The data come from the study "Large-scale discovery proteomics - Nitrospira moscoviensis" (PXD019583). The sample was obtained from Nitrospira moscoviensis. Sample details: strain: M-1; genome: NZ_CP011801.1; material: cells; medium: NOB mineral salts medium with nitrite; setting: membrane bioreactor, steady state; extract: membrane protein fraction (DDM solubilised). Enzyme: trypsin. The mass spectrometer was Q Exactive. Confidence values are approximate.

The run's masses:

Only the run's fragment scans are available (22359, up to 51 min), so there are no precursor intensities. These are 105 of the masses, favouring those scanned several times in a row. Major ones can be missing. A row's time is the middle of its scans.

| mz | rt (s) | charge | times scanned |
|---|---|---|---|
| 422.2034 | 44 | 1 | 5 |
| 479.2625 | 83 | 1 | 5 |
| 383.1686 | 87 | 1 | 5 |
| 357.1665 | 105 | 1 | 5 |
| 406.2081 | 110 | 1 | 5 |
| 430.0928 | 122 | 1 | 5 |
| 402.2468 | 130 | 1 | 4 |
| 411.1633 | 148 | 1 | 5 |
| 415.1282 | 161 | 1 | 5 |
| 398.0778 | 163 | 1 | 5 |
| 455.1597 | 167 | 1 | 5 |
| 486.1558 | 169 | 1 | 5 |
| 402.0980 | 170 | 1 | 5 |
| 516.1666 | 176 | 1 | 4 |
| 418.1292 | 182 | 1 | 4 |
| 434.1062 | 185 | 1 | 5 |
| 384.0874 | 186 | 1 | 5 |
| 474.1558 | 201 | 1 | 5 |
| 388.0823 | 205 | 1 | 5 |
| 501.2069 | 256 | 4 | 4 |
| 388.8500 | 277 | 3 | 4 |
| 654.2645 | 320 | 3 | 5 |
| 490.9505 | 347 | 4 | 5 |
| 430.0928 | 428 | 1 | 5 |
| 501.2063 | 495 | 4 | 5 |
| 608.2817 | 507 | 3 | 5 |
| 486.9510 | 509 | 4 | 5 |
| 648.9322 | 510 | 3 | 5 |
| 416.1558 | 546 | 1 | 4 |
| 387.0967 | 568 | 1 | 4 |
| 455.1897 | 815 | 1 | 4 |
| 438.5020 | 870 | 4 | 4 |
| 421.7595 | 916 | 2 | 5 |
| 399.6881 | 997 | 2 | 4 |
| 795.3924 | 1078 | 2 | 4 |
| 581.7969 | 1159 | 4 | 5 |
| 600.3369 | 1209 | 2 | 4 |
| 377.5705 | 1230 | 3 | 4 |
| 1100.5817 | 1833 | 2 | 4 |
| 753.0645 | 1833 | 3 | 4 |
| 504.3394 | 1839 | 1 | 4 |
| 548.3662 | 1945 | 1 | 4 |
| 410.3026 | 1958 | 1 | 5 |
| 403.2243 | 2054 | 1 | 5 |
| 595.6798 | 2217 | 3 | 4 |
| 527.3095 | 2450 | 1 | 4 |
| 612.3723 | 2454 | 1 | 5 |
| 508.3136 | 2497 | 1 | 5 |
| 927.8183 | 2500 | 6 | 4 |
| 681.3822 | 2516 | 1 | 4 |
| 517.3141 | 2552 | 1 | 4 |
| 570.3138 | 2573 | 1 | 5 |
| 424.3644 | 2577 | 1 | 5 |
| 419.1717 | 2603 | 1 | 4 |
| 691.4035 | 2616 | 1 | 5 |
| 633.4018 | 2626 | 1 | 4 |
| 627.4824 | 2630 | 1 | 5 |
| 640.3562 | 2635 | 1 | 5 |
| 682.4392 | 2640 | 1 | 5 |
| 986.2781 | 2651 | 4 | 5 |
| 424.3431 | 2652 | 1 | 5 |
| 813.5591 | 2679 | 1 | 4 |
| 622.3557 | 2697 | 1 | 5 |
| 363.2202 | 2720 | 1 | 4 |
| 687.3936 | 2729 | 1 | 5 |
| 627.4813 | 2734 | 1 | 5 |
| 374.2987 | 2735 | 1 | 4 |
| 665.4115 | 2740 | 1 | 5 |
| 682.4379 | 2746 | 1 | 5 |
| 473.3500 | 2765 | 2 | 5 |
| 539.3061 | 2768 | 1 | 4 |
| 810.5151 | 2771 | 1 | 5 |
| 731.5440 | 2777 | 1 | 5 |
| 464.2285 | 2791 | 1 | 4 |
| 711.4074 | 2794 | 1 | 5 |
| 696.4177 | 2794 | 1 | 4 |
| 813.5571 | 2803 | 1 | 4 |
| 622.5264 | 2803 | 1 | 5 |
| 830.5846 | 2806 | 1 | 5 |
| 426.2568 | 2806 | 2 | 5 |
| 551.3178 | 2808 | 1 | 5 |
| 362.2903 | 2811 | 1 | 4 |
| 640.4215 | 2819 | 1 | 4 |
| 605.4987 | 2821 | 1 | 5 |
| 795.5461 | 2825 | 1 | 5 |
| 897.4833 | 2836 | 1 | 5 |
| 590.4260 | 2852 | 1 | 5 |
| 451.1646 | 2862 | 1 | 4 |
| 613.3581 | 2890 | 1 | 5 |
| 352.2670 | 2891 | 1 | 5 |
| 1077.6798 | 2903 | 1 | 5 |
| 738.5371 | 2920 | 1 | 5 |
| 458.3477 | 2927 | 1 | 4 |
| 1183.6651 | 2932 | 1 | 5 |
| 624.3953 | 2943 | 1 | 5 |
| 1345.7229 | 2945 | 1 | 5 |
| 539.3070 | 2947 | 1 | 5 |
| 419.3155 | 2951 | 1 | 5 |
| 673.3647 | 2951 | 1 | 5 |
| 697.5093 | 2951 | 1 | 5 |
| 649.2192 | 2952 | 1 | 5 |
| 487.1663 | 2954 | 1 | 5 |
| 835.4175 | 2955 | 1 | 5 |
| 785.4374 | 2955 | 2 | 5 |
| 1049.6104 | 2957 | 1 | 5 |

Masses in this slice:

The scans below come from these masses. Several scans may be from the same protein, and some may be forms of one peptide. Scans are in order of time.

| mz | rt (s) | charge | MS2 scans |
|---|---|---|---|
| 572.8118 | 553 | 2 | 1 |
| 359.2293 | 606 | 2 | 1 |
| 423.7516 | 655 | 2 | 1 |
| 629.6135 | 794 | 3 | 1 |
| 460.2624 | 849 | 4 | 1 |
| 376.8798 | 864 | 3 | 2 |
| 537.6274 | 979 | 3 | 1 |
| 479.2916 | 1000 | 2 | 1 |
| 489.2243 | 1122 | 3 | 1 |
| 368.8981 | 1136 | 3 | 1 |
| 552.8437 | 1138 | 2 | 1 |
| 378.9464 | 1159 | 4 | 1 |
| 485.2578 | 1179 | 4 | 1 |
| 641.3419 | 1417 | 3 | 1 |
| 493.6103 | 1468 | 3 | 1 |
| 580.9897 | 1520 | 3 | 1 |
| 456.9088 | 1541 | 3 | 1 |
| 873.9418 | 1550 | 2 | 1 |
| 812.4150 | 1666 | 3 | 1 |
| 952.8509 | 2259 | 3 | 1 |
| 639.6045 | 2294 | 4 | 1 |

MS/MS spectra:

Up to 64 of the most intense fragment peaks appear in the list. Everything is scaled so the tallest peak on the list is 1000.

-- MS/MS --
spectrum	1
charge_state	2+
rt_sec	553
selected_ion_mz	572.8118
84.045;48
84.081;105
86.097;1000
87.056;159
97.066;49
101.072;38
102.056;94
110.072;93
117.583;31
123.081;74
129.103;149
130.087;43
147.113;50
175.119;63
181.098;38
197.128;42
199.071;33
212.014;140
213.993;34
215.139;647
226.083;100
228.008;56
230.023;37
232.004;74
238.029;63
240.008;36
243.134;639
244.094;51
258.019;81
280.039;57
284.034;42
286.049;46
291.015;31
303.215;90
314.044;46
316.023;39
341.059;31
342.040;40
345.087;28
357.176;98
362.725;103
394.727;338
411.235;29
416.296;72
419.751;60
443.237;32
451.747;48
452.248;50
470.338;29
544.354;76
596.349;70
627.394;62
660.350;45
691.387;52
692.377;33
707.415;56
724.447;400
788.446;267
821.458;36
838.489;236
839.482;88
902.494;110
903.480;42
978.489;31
Best hit: LENPM(+15.99)QIRK (99%)
Protein: Large ribosomal subunit protein uL29 (rpmC, A0A0K2GAK8)
Explained peaks:
m/z 147.113: y1
m/z 303.215: y2
m/z 416.296: y3
m/z 544.354: y4
m/z 691.387: y5
m/z 788.446: y6
m/z 394.727: y6²⁺
m/z 902.494: y7
m/z 451.747: y7²⁺
m/z 243.134: b2
m/z 357.176: b3
m/z 129.103: y1-H2O
m/z 130.087: y1-NH3
m/z 627.394: y5-CH4SO
m/z 724.447: y6-CH4SO
m/z 362.725: y6-CH4SO²⁺
m/z 838.489: y7-CH4SO
m/z 419.751: y7-CH4SO²⁺
m/z 443.237: y7-NH3²⁺
m/z 215.139: a2
m/z 226.083: internal EN-H2O
m/z 244.094: internal EN
m/z 84.045: immonium E-H2O
m/z 84.081: immonium K-NH3
m/z 86.097: immonium L/I
m/z 87.056: immonium N
m/z 101.072: immonium Q
m/z 102.056: immonium E
m/z 452.248: y7²⁺ M+1

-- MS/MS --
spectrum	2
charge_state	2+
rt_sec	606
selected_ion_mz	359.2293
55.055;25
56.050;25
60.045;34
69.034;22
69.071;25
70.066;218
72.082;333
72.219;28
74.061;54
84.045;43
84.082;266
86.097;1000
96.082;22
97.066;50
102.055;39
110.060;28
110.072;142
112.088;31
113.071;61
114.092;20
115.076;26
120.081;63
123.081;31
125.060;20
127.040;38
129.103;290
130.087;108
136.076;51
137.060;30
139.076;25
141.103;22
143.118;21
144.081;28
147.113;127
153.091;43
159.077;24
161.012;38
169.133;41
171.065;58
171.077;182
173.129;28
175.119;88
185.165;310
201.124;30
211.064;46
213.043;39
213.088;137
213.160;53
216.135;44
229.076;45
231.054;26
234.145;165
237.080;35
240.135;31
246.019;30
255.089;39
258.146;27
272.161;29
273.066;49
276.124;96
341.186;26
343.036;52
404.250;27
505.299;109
Best hit: LVTGLSK (95%)
Protein: Transcriptional regulator, MarR family (NITMOv2_3818, A0A0K2GGW6)
Explained peaks:
m/z 147.113: y1
m/z 234.145: y2
m/z 404.250: y4
m/z 505.299: y5
m/z 213.160: b2
m/z 129.103: y1-H2O
m/z 130.087: y1-NH3
m/z 216.135: y2-H2O
m/z 185.165: a2
m/z 159.077: internal TG
m/z 173.129: internal VT-CO
m/z 201.124: internal VT
m/z 240.135: internal VTG-H2O
m/z 258.146: internal VTG
m/z 272.161: internal TGL
m/z 60.045: immonium S
m/z 72.082: immonium V
m/z 74.061: immonium T
m/z 84.082: immonium K-NH3
m/z 86.097: immonium L/I

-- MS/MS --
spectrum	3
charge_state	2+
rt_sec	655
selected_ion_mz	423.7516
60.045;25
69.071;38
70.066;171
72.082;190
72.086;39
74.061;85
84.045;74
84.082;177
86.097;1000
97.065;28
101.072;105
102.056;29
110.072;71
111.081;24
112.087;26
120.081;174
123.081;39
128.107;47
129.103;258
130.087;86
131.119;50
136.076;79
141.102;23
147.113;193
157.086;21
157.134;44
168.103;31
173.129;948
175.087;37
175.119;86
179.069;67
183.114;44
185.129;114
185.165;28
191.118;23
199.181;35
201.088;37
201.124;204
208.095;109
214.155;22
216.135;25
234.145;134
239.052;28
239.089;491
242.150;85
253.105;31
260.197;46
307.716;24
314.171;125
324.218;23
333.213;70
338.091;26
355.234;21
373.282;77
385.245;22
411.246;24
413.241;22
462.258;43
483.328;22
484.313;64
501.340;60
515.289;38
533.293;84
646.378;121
Best hit: TVIAEVSK (99%)
Protein: Large ribosomal subunit protein uL29 (rpmC, A0A0K2GAK8)
Explained peaks:
m/z 147.113: y1
m/z 234.145: y2
m/z 333.213: y3
m/z 462.258: y4
m/z 533.293: y5
m/z 646.378: y6
m/z 201.124: b2
m/z 385.245: b4
m/z 129.103: y1-H2O
m/z 130.087: y1-NH3
m/z 216.135: y2-H2O
m/z 515.289: y5-H2O
m/z 183.114: b2-H2O
m/z 74.061: a1
m/z 173.129: a2
m/z 157.134: internal IA-CO
m/z 185.129: internal IA
m/z 201.088: internal AE
m/z 314.171: internal IAE
m/z 413.241: internal VIAE
m/z 60.045: immonium S
m/z 72.082: immonium V
m/z 84.045: immonium E-H2O
m/z 84.082: immonium K-NH3
m/z 86.097: immonium L/I
m/z 102.056: immonium E

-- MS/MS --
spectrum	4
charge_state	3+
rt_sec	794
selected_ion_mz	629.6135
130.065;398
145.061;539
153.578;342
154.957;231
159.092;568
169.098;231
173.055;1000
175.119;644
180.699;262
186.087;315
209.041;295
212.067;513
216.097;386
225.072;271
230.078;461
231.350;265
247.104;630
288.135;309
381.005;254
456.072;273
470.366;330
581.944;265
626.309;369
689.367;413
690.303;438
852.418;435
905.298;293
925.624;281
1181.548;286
Best hit: DGGQTWTNLSHGM(+15.99)SHSR (90%)
Protein: Sortilin N-terminal domain-containing protein (NITMOv2_0612, A0A0K2G7W5)
Explained peaks:
m/z 175.119: y1
m/z 690.303: y6
m/z 173.055: b2
m/z 230.078: b3
m/z 212.067: b3-H2O
m/z 145.061: a2
m/z 159.092: immonium W

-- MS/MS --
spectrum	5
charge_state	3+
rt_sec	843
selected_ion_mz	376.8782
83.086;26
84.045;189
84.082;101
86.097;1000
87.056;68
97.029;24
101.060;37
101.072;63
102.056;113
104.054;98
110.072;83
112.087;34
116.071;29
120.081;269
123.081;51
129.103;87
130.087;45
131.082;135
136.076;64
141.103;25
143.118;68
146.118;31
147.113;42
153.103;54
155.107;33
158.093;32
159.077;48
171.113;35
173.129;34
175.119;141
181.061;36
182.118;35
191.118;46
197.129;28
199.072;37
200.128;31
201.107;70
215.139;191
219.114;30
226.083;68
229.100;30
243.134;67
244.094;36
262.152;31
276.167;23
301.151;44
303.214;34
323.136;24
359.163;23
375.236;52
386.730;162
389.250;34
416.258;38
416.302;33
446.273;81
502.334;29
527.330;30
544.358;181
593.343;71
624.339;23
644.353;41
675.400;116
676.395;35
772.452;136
Against scan 1, this peptide measures about 16.00 Da lighter. Shared peaks include scan 1's b2, y1, y2, y3 and y4. Moved by the same mass, divided by the ion's charge: that scan's y5 to 675.400, y6 to 772.452, y6²⁺ to 386.730.
Best hit: LENPMQIRK (99%)
Protein: Large ribosomal subunit protein uL29 (rpmC, A0A0K2GAK8)
Explained peaks:
m/z 147.113: y1
m/z 303.214: y2
m/z 416.302: y3
m/z 544.358: y4
m/z 675.400: y5
m/z 772.452: y6
m/z 386.730: y6²⁺
m/z 243.134: b2
m/z 129.103: y1-H2O
m/z 130.087: y1-NH3
m/z 527.330: y4-NH3
m/z 215.139: a2
m/z 201.107: internal PM-CO
m/z 226.083: internal EN-H2O
m/z 229.100: internal PM
m/z 244.094: internal EN
m/z 84.045: immonium E-H2O
m/z 84.082: immonium K-NH3
m/z 86.097: immonium L/I
m/z 87.056: immonium N
m/z 101.072: immonium Q
m/z 102.056: immonium E
m/z 104.054: immonium M
m/z 112.087: immonium R-NH3

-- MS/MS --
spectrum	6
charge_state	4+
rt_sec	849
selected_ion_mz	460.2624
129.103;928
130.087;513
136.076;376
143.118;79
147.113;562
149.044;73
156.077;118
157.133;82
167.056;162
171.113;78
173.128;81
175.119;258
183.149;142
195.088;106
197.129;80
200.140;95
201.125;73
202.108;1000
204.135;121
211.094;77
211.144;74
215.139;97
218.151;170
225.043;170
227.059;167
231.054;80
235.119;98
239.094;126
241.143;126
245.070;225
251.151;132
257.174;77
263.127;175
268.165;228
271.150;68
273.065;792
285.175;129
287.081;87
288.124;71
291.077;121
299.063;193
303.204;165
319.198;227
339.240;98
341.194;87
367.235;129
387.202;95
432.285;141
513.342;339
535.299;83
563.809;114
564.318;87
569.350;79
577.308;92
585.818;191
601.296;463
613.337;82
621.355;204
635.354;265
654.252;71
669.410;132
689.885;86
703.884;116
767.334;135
Best hit: RTEVDNRVVTVHLTAK (99%)
Protein: Transcriptional regulator, MarR family (NITMOv2_3818, A0A0K2GGW6)
Explained peaks:
m/z 147.113: y1
m/z 218.151: y2
m/z 319.198: y3
m/z 432.285: y4
m/z 569.350: y5
m/z 285.175: y5²⁺
m/z 387.202: b3
m/z 601.296: b5
m/z 535.299: b9²⁺
m/z 585.818: b10²⁺
m/z 635.354: b11²⁺
m/z 703.884: b12²⁺
m/z 129.103: y1-H2O
m/z 130.087: y1-NH3
m/z 200.140: y2-H2O
m/z 201.125: y2-NH3
m/z 577.308: b10-NH3²⁺

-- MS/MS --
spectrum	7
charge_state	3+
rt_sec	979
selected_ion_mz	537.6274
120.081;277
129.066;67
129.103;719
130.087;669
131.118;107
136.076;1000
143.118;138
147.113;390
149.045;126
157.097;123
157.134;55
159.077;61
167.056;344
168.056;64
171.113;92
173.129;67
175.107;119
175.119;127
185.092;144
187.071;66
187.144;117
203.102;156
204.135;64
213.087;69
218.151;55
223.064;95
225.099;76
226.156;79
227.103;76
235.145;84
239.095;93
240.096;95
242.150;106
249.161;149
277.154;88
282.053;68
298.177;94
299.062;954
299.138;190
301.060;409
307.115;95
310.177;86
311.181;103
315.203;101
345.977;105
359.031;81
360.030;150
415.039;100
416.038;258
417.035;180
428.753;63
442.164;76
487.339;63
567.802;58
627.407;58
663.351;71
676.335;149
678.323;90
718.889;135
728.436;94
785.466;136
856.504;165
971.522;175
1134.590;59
Best hit: TQREYFLREQLK (90%)
Protein: Lon protease (lon, A0A0K2GGH6)
Explained peaks:
m/z 147.113: y1
m/z 678.323: b5
m/z 676.335: b10²⁺
m/z 129.103: y1-H2O
m/z 130.087: y1-NH3
m/z 213.087: b2-NH3
m/z 120.081: immonium F
m/z 136.076: immonium Y
Likely co-fragmented peptide: TTIYYDAGTGRVPAK (3+, m/z 538.28): b2 203.102, y2 218.151, y3 315.203, y7 728.436, y8 785.466, y9 856.504, y10 971.522, y11 1134.590

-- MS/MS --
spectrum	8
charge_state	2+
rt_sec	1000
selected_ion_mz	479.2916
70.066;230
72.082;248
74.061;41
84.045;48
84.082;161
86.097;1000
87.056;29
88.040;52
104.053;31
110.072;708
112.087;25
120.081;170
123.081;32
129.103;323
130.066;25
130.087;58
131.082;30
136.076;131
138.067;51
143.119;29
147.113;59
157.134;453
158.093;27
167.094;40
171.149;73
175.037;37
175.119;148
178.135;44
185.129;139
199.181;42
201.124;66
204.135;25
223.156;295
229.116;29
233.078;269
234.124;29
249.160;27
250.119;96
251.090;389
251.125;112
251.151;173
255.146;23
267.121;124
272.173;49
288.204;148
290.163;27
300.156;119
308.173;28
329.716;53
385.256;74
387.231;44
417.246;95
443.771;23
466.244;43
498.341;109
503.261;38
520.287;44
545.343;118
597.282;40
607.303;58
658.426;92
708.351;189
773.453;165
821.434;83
Best hit: ALDLKELR (99%)
Protein: Large ribosomal subunit protein uL29 (rpmC, A0A0K2GAK8)
Explained peaks:
m/z 175.119: y1
m/z 288.204: y2
m/z 417.246: y3
m/z 545.343: y4
m/z 658.426: y5
m/z 329.716: y5²⁺
m/z 773.453: y6
m/z 387.231: y6²⁺
m/z 443.771: y7²⁺
m/z 185.129: b2
m/z 300.156: b3
m/z 158.093: y1-NH3
m/z 157.134: a2
m/z 84.045: immonium E-H2O
m/z 84.082: immonium K-NH3
m/z 86.097: immonium L/I
m/z 88.040: immonium D
m/z 112.087: immonium R-NH3
Likely co-fragmented peptide: HLGMPFRT (2+, m/z 479.75): b2 251.151, b3 308.173, y4 520.287, y6 708.351, y7 821.434

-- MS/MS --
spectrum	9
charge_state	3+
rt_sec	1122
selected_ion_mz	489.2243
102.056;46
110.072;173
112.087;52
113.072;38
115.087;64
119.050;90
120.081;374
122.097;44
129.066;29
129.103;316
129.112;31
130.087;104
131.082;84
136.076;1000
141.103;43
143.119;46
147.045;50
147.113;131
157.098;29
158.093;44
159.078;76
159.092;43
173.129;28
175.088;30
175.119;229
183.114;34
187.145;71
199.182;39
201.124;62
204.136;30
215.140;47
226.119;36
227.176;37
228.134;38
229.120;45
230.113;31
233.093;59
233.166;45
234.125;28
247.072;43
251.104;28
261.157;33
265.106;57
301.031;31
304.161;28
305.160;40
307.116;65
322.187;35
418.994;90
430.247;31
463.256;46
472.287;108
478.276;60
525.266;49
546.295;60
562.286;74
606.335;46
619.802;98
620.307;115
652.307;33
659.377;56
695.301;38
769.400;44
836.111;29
Best hit: YDM(+15.99)DRYGAGVFR (99%)
Protein: NADH-quinone oxidoreductase subunit B (nuoB, A0A0K2G6K9)
Explained peaks:
m/z 175.119: y1
m/z 322.187: y2
m/z 478.276: y4
m/z 606.335: y6
m/z 769.400: y7
m/z 463.256: y8²⁺
m/z 158.093: y1-NH3
m/z 305.160: y2-NH3
m/z 251.104: a2
m/z 228.134: internal AGV
m/z 112.087: immonium R-NH3
m/z 120.081: immonium F
m/z 129.112: immonium R
m/z 136.076: immonium Y

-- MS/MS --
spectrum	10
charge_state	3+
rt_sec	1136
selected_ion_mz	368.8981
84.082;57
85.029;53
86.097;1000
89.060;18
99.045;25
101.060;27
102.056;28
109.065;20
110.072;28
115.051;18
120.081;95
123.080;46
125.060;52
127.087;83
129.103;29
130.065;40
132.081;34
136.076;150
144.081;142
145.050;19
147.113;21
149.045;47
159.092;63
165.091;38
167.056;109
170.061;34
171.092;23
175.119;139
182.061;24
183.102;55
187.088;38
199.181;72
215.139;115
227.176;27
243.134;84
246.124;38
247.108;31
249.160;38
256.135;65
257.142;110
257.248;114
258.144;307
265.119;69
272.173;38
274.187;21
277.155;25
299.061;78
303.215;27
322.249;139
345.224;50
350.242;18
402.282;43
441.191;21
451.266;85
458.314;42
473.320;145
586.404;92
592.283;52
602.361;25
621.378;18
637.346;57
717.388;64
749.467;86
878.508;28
Best hit: ILEYLAVRK (99%)
Protein: Lon protease (lon, A0A0K2GGH6)
Explained peaks:
m/z 147.113: y1
m/z 303.215: y2
m/z 402.282: y3
m/z 473.320: y4
m/z 586.404: y5
m/z 749.467: y6
m/z 878.508: y7
m/z 227.176: b2
m/z 129.103: y1-H2O
m/z 199.181: a2
m/z 84.082: immonium K-NH3
m/z 86.097: immonium L/I
m/z 102.056: immonium E
m/z 136.076: immonium Y

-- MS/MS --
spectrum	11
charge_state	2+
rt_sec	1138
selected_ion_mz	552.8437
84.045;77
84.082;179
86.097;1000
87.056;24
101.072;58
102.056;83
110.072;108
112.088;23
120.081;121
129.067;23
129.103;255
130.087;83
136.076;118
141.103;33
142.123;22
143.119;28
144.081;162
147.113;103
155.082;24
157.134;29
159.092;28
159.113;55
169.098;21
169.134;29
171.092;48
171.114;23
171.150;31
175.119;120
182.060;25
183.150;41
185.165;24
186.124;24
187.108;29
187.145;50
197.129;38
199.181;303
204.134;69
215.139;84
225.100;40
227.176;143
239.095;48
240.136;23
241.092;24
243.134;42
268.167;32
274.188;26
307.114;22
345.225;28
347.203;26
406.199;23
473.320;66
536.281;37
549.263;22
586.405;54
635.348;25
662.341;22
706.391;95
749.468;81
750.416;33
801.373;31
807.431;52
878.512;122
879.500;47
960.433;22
Same neutral mass as scan 10, in a different charge state and at about the same time. Shared peaks include scan 10's b2, y1, y4, y5, y6 and y7.
Best hit: ILEYLAVRK (99%)
Protein: Lon protease (lon, A0A0K2GGH6)
Explained peaks:
m/z 147.113: y1
m/z 473.320: y4
m/z 586.405: y5
m/z 749.468: y6
m/z 878.512: y7
m/z 227.176: b2
m/z 129.103: y1-H2O
m/z 130.087: y1-NH3
m/z 199.181: a2
m/z 143.119: internal AV-CO
m/z 171.114: internal AV
m/z 215.139: internal LE-CO
m/z 243.134: internal LE
m/z 406.199: internal LEY
m/z 84.045: immonium E-H2O
m/z 84.082: immonium K-NH3
m/z 86.097: immonium L/I
m/z 102.056: immonium E
m/z 112.088: immonium R-NH3
m/z 136.076: immonium Y

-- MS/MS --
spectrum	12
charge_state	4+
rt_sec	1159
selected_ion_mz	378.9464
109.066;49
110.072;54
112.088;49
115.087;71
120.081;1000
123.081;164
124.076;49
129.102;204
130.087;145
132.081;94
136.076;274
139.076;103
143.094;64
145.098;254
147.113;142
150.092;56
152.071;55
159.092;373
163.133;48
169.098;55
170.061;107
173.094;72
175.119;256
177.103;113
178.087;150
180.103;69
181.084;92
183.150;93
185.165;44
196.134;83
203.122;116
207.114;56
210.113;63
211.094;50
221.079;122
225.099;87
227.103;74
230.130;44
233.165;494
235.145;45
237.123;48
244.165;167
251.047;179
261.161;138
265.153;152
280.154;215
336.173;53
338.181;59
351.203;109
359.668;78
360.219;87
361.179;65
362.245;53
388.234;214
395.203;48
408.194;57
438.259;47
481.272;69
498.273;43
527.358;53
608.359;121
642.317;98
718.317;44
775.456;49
Best hit: SHGIHGEPISFGFK (99%)
Protein: Adenylosuccinate lyase (purB, A0A0K2G9V1)
Explained peaks:
m/z 147.113: y1
m/z 351.203: y3
m/z 498.273: y4
m/z 225.099: b2
m/z 395.203: b4
m/z 359.668: b7²⁺
m/z 408.194: b8²⁺
m/z 129.102: y1-H2O
m/z 130.087: y1-NH3
m/z 110.072: immonium H
m/z 120.081: immonium F

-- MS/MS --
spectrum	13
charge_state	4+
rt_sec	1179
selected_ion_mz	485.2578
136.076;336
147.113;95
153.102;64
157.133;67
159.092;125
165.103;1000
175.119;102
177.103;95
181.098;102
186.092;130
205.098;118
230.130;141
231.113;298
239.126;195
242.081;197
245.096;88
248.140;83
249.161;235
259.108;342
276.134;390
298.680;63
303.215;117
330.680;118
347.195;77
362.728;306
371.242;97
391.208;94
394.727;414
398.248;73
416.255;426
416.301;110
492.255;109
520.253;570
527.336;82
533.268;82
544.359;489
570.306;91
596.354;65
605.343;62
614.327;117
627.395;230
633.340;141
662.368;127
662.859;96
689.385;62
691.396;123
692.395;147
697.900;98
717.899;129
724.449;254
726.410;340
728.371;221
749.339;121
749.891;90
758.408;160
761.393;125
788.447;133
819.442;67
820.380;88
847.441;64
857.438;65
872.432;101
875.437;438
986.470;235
Relative to scan 1, this peptide measures about 793.39 Da heavier. The peaks in common include that scan's y1, y2, y3, y4, y5, y6 and y6²⁺.
Best hit: FQFGTGRLENPM(+15.99)QIRK (99%)
Protein: Large ribosomal subunit protein uL29 (rpmC, A0A0K2GAK8)
Explained peaks:
m/z 147.113: y1
m/z 303.215: y2
m/z 416.301: y3
m/z 544.359: y4
m/z 691.396: y5
m/z 788.447: y6
m/z 394.727: y6²⁺
m/z 758.408: y13²⁺
m/z 276.134: b2
m/z 527.336: y4-NH3
m/z 627.395: y5-CH4SO
m/z 724.449: y6-CH4SO
m/z 362.728: y6-CH4SO²⁺
m/z 726.410: y13-CH4SO²⁺
m/z 749.891: y13-NH3²⁺
m/z 259.108: b2-NH3
m/z 248.140: a2

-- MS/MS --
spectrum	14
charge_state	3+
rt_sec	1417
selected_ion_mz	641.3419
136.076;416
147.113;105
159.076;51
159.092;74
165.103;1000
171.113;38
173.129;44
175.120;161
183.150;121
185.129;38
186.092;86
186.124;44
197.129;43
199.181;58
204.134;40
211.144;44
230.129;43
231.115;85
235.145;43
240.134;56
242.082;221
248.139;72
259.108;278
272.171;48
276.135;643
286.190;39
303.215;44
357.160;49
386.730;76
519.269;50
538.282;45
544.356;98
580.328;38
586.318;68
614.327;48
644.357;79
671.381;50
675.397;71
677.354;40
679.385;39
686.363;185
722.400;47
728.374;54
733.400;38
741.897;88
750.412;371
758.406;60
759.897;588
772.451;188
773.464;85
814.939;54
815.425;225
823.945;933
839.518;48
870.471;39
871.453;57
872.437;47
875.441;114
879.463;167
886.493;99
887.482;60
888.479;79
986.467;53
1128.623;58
Relative to scan 13, this peptide measures about 16.00 Da lighter. Shared peaks include that scan's b2, y1, y2 and y4. Shifted by that mass, divided by the ion's charge: scan 13's y5 to 675.397, y6 to 772.451, y6²⁺ to 386.730, y13²⁺ to 750.412.
Best hit: FQFGTGRLENPMQIRK (99%)
Protein: Large ribosomal subunit protein uL29 (rpmC, A0A0K2GAK8)
Explained peaks:
m/z 147.113: y1
m/z 303.215: y2
m/z 544.356: y4
m/z 675.397: y5
m/z 772.451: y6
m/z 386.730: y6²⁺
m/z 886.493: y7
m/z 1128.623: y9
m/z 671.381: y11²⁺
m/z 750.412: y13²⁺
m/z 823.945: y14²⁺
m/z 276.135: b2
m/z 286.190: y2-NH3
m/z 741.897: y13-NH3²⁺
m/z 814.939: y14-H2O²⁺
m/z 815.425: y14-NH3²⁺
m/z 259.108: b2-NH3
m/z 248.139: a2
m/z 159.076: internal GT
m/z 357.160: internal PMQ

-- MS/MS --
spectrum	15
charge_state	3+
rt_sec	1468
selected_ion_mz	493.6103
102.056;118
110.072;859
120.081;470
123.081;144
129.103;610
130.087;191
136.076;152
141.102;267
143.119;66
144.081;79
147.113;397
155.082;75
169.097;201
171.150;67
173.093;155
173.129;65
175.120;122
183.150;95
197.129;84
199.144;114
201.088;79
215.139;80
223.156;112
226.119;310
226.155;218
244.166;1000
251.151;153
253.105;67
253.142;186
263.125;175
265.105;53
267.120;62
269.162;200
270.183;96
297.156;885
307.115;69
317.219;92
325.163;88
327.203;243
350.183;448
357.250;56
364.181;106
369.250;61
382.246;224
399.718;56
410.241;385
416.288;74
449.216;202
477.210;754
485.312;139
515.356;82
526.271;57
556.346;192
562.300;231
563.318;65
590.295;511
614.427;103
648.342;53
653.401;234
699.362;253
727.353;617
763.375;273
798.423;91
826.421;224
Best hit: (-17.03)-QDLHIHVPAGAIPK (99%)
Protein: Lon protease (lon, A0A0K2GGH6)
Explained peaks:
m/z 147.113: y1
m/z 244.166: y2
m/z 357.250: y3
m/z 485.312: y5
m/z 556.346: y6
m/z 653.401: y7
m/z 327.203: y7²⁺
m/z 477.210: b4
m/z 590.295: b5
m/z 727.353: b6
m/z 364.181: b6²⁺
m/z 826.421: b7
m/z 526.271: b10²⁺
m/z 129.103: y1-H2O
m/z 130.087: y1-NH3
m/z 226.155: y2-H2O
m/z 449.216: a4
m/z 562.300: a5
m/z 699.362: a6
m/z 798.423: a7
m/z 226.119: internal PAG
m/z 297.156: internal PAGA
m/z 410.241: internal PAGAI
m/z 110.072: immonium H

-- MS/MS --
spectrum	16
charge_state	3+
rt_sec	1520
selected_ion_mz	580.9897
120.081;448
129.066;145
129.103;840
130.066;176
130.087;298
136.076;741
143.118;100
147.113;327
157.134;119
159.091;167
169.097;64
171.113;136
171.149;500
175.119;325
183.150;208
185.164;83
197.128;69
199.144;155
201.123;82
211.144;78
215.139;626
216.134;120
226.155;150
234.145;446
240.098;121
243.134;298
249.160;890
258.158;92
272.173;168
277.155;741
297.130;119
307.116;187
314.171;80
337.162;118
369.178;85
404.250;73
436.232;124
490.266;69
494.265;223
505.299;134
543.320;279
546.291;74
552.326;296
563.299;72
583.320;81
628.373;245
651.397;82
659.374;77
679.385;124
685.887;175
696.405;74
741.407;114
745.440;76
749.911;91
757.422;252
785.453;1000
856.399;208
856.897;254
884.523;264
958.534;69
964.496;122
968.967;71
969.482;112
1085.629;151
Compared with scan 2, this peptide measures about 1023.50 Da heavier. Recurring here: that scan's y1, y2, y4 and y5.
Best hit: IEQN(+0.98)GLPDRLVTGLSK (99%)
Protein: Transcriptional regulator, MarR family (NITMOv2_3818, A0A0K2GGW6)
Explained peaks:
m/z 147.113: y1
m/z 234.145: y2
m/z 404.250: y4
m/z 505.299: y5
m/z 1085.629: y10
m/z 543.320: y10²⁺
m/z 628.373: y12²⁺
m/z 685.887: y13²⁺
m/z 749.911: y14²⁺
m/z 243.134: b2
m/z 129.103: y1-H2O
m/z 130.087: y1-NH3
m/z 216.134: y2-H2O
m/z 741.407: y14-NH3²⁺
m/z 215.139: a2

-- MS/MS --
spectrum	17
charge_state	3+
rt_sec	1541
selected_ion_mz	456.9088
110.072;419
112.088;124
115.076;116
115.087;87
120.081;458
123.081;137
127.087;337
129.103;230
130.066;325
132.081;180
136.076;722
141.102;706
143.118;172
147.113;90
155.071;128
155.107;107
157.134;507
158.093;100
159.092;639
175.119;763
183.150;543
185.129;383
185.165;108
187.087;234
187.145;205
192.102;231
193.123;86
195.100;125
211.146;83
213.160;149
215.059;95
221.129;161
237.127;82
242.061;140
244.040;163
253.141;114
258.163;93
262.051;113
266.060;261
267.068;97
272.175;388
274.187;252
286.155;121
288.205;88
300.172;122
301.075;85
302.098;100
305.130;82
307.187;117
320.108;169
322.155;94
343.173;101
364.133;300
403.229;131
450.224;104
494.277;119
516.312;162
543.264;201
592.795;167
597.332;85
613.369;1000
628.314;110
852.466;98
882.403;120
Best hit: LAVWYEEFRR (99%)
Protein: Adenylosuccinate lyase (purB, A0A0K2G9V1)
Explained peaks:
m/z 175.119: y1
m/z 450.224: y6²⁺
m/z 543.264: y7²⁺
m/z 592.795: y8²⁺
m/z 628.314: y9²⁺
m/z 185.129: b2
m/z 158.093: y1-NH3
m/z 882.403: y6-NH3
m/z 157.134: a2
m/z 112.088: immonium R-NH3
m/z 120.081: immonium F
m/z 136.076: immonium Y
m/z 159.092: immonium W

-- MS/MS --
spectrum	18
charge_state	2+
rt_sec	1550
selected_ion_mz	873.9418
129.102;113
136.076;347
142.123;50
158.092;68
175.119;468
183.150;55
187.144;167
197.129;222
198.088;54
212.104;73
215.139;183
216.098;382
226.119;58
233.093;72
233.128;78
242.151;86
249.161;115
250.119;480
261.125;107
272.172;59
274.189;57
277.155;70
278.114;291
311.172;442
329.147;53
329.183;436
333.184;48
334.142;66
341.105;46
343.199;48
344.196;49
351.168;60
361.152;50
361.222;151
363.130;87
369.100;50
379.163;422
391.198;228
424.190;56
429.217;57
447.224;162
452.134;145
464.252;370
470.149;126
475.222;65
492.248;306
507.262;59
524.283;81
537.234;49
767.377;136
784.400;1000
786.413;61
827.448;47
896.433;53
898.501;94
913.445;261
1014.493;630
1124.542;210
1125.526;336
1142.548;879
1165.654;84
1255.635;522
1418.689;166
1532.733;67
Best hit: ITNYIQTEPYYSVR (99%)
Protein: Lon protease (lon, A0A0K2GGH6)
Explained peaks:
m/z 175.119: y1
m/z 274.189: y2
m/z 361.222: y3
m/z 524.283: y4
m/z 784.400: y6
m/z 913.445: y7
m/z 1014.493: y8
m/z 1142.548: y9
m/z 1255.635: y10
m/z 1418.689: y11
m/z 1532.733: y12
m/z 215.139: b2
m/z 329.183: b3
m/z 492.248: b4
m/z 158.092: y1-NH3
m/z 344.196: y3-NH3
m/z 507.262: y4-NH3
m/z 767.377: y6-NH3
m/z 1124.542: y9-H2O
m/z 1125.526: y9-NH3
m/z 197.129: b2-H2O
m/z 311.172: b3-H2O
m/z 475.222: b4-NH3
m/z 187.144: a2
m/z 464.252: a4
m/z 198.088: internal TN-H2O
m/z 216.098: internal TN
m/z 233.128: internal PY-CO
m/z 242.151: internal IQ
m/z 249.161: internal YI-CO
m/z 250.119: internal NY-CO
m/z 261.125: internal PY
m/z 277.155: internal YI
m/z 278.114: internal NY
m/z 343.199: internal IQT
m/z 361.152: internal TNY-H2O
m/z 379.163: internal TNY
m/z 391.198: internal NYI
m/z 424.190: internal PYY
m/z 136.076: immonium Y

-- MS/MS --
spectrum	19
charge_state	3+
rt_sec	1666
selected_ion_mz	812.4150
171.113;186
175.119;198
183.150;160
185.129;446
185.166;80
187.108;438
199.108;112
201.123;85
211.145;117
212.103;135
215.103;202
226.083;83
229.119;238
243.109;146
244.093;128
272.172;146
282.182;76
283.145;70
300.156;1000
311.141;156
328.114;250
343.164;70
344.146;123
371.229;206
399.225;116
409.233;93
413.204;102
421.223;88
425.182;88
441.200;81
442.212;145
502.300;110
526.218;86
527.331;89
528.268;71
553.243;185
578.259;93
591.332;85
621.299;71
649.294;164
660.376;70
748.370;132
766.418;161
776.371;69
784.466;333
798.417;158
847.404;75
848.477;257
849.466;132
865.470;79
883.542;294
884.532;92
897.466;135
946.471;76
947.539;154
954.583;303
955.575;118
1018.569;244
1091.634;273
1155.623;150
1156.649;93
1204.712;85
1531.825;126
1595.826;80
Best hit: ALDVENPTPDDIHAVGTVGIVM(+15.99)R (99%)
Protein: Lon protease (lon, A0A0K2GGH6)
Explained peaks:
m/z 175.119: y1
m/z 421.223: y3
m/z 591.332: y5
m/z 947.539: y9
m/z 1018.569: y10
m/z 1155.623: y11
m/z 1595.826: y15
m/z 798.417: y15²⁺
m/z 897.466: y17²⁺
m/z 185.129: b2
m/z 300.156: b3
m/z 399.225: b4
m/z 528.268: b5
m/z 527.331: y5-CH4SO
m/z 784.466: y8-CH4SO
m/z 883.542: y9-CH4SO
m/z 1091.634: y11-CH4SO
m/z 1204.712: y12-CH4SO
m/z 1531.825: y15-CH4SO
m/z 766.418: y15-CH4SO²⁺
m/z 865.470: y17-CH4SO²⁺
m/z 371.229: a4
m/z 328.114: internal PDD
m/z 343.164: internal VEN
m/z 344.146: internal DVE
m/z 441.200: internal PDDI
m/z 526.218: internal PTPDD
m/z 578.259: internal PDDIH
m/z 649.294: internal PDDIHA

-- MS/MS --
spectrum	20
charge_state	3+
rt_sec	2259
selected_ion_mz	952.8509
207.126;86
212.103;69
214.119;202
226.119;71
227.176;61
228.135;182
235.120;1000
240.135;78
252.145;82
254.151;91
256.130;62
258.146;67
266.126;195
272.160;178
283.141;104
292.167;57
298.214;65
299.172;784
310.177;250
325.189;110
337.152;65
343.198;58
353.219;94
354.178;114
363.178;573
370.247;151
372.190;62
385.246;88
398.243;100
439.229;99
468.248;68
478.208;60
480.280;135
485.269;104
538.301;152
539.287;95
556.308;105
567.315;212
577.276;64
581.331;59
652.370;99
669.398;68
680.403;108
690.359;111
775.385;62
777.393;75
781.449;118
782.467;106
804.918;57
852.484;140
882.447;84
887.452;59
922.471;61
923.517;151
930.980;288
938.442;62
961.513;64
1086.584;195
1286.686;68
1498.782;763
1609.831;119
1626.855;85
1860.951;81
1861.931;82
Best hit: ALNVSAILVDPHQPDTVYAATLSGLYK (90%)
Protein: Sortilin N-terminal domain-containing protein (NITMOv2_0612, A0A0K2G7W5)
Explained peaks:
m/z 310.177: y2
m/z 480.280: y4
m/z 567.315: y5
m/z 680.403: y6
m/z 781.449: y7
m/z 852.484: y8
m/z 923.517: y9
m/z 1086.584: y10
m/z 1286.686: y12
m/z 1498.782: y14
m/z 1626.855: y15
m/z 882.447: y16²⁺
m/z 1860.951: y17
m/z 930.980: y17²⁺
m/z 299.172: b3
m/z 398.243: b4
m/z 485.269: b5
m/z 556.308: b6
m/z 669.398: b7
m/z 782.467: b8
m/z 292.167: y2-H2O
m/z 1609.831: y15-NH3
m/z 804.918: y15-H2O²⁺
m/z 922.471: y17-NH3²⁺
m/z 468.248: b5-NH3
m/z 538.301: b6-H2O
m/z 539.287: b6-NH3
m/z 652.370: b7-NH3
m/z 777.393: b15-NH3²⁺
m/z 370.247: a4
m/z 207.126: internal PH-CO
m/z 214.119: internal NV
m/z 226.119: internal QP
m/z 227.176: internal IL
m/z 228.135: internal LN
m/z 235.120: internal PH
m/z 240.135: internal VSA-H2O
m/z 254.151: internal SAI-H2O
m/z 258.146: internal VSA
m/z 266.126: internal HQ
m/z 272.160: internal SAI
m/z 298.214: internal AIL
m/z 363.178: internal PHQ
m/z 372.190: internal NVSA
m/z 385.246: internal SAIL
m/z 478.208: internal DPHQ

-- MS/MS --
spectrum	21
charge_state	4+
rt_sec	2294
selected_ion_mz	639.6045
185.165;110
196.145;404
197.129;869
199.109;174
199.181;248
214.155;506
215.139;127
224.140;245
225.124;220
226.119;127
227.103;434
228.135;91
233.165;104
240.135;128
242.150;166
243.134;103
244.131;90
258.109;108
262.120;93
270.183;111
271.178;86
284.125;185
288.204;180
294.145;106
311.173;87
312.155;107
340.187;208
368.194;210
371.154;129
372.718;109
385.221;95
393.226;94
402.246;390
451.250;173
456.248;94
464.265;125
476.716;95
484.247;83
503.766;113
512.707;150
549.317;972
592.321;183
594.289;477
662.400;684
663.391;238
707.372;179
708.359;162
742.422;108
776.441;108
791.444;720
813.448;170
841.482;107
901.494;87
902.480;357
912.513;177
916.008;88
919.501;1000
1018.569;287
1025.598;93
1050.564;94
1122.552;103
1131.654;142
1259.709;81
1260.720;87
Best hit: QLSGPELADKEKQLVQELFNLR (99%)
Protein: Large ribosomal subunit protein uL29 (rpmC, A0A0K2GAK8)
Explained peaks:
m/z 288.204: y2
m/z 402.246: y3
m/z 549.317: y4
m/z 662.400: y5
m/z 791.444: y6
m/z 919.501: y7
m/z 1018.569: y8
m/z 1131.654: y9
m/z 1259.709: y10
m/z 916.008: y15²⁺
m/z 242.150: b2
m/z 271.178: y2-NH3
m/z 385.221: y3-NH3
m/z 901.494: y7-H2O
m/z 902.480: y7-NH3
m/z 451.250: y7-H2O²⁺
m/z 224.140: b2-H2O
m/z 225.124: b2-NH3
m/z 311.173: b3-H2O
m/z 312.155: b3-NH3
m/z 368.194: b4-H2O
m/z 594.289: b6-H2O
m/z 707.372: b7-H2O
m/z 708.359: b7-NH3
m/z 214.155: a2
m/z 199.109: internal PE-CO
m/z 215.139: internal EL-CO
m/z 227.103: internal PE
m/z 228.135: internal VQ
m/z 243.134: internal EL
m/z 244.131: internal DK
m/z 258.109: internal QE
m/z 262.120: internal FN
m/z 284.125: internal GPE
m/z 340.187: internal PEL
m/z 371.154: internal SGPE
m/z 1260.720: y10 M+1

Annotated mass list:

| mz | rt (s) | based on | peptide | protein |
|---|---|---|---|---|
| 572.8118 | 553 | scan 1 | LENPM(+15.99)QIRK | rpmC |
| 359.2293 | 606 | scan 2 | LVTGLSK | Transcriptional regulator, MarR family (A0A0K2GGW6) |
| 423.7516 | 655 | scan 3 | TVIAEVSK | rpmC |
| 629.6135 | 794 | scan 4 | DGGQTWTNLSHGM(+15.99)SHSR | Sortilin N-terminal domain-containing protein (A0A0K2G7W5) |
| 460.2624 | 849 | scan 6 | RTEVDNRVVTVHLTAK | Transcriptional regulator, MarR family (A0A0K2GGW6) |
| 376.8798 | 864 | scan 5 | LENPMQIRK | rpmC |
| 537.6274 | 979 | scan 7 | TQREYFLREQLK | lon |
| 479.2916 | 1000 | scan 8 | ALDLKELR | rpmC |
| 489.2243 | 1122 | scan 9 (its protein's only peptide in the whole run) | YDM(+15.99)DRYGAGVFR | nuoB (rests on one peptide) |
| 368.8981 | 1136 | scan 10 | ILEYLAVRK | lon |
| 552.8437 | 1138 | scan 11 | ILEYLAVRK | lon |
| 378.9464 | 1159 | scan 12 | SHGIHGEPISFGFK | purB |
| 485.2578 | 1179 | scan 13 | FQFGTGRLENPM(+15.99)QIRK | rpmC |
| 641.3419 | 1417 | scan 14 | FQFGTGRLENPMQIRK | rpmC |
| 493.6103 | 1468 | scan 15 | (-17.03)-QDLHIHVPAGAIPK | lon |
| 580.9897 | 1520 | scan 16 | IEQN(+0.98)GLPDRLVTGLSK | Transcriptional regulator, MarR family (A0A0K2GGW6) |
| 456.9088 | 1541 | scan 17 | LAVWYEEFRR | purB |
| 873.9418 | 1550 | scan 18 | ITNYIQTEPYYSVR | lon |
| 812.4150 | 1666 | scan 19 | ALDVENPTPDDIHAVGTVGIVM(+15.99)R | lon |
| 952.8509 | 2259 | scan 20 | ALNVSAILVDPHQPDTVYAATLSGLYK | Sortilin N-terminal domain-containing protein (A0A0K2G7W5) |
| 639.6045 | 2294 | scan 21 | QLSGPELADKEKQLVQELFNLR | rpmC |

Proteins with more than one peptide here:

- Scans 1, 3, 5, 8, 13, 14 and 21: 5 peptides of Large ribosomal subunit protein uL29 (rpmC, A0A0K2GAK8). These scans cover residues 2-47 and 57-64 of its 72 residues.
- Scans 2, 6 and 16: 3 peptides of Transcriptional regulator, MarR family (NITMOv2_3818, A0A0K2GGW6). These scans cover residues 7-22 and 92-107 of its 220 residues.
- Scans 4 and 20: 2 peptides of Sortilin N-terminal domain-containing protein (NITMOv2_0612, A0A0K2G7W5). These scans cover residues 49-65 and 207-233 of its 338 residues.
- Scans 7, 10, 11, 15, 18 and 19: 5 peptides of Lon protease (lon, A0A0K2GGH6). These scans cover residues 67-89, 110-123, 236-247, 346-354 and 674-687 of its 835 residues.
- Scans 12 and 17: 2 peptides of Adenylosuccinate lyase (purB, A0A0K2G9V1). These scans cover residues 146-169 of its 450 residues.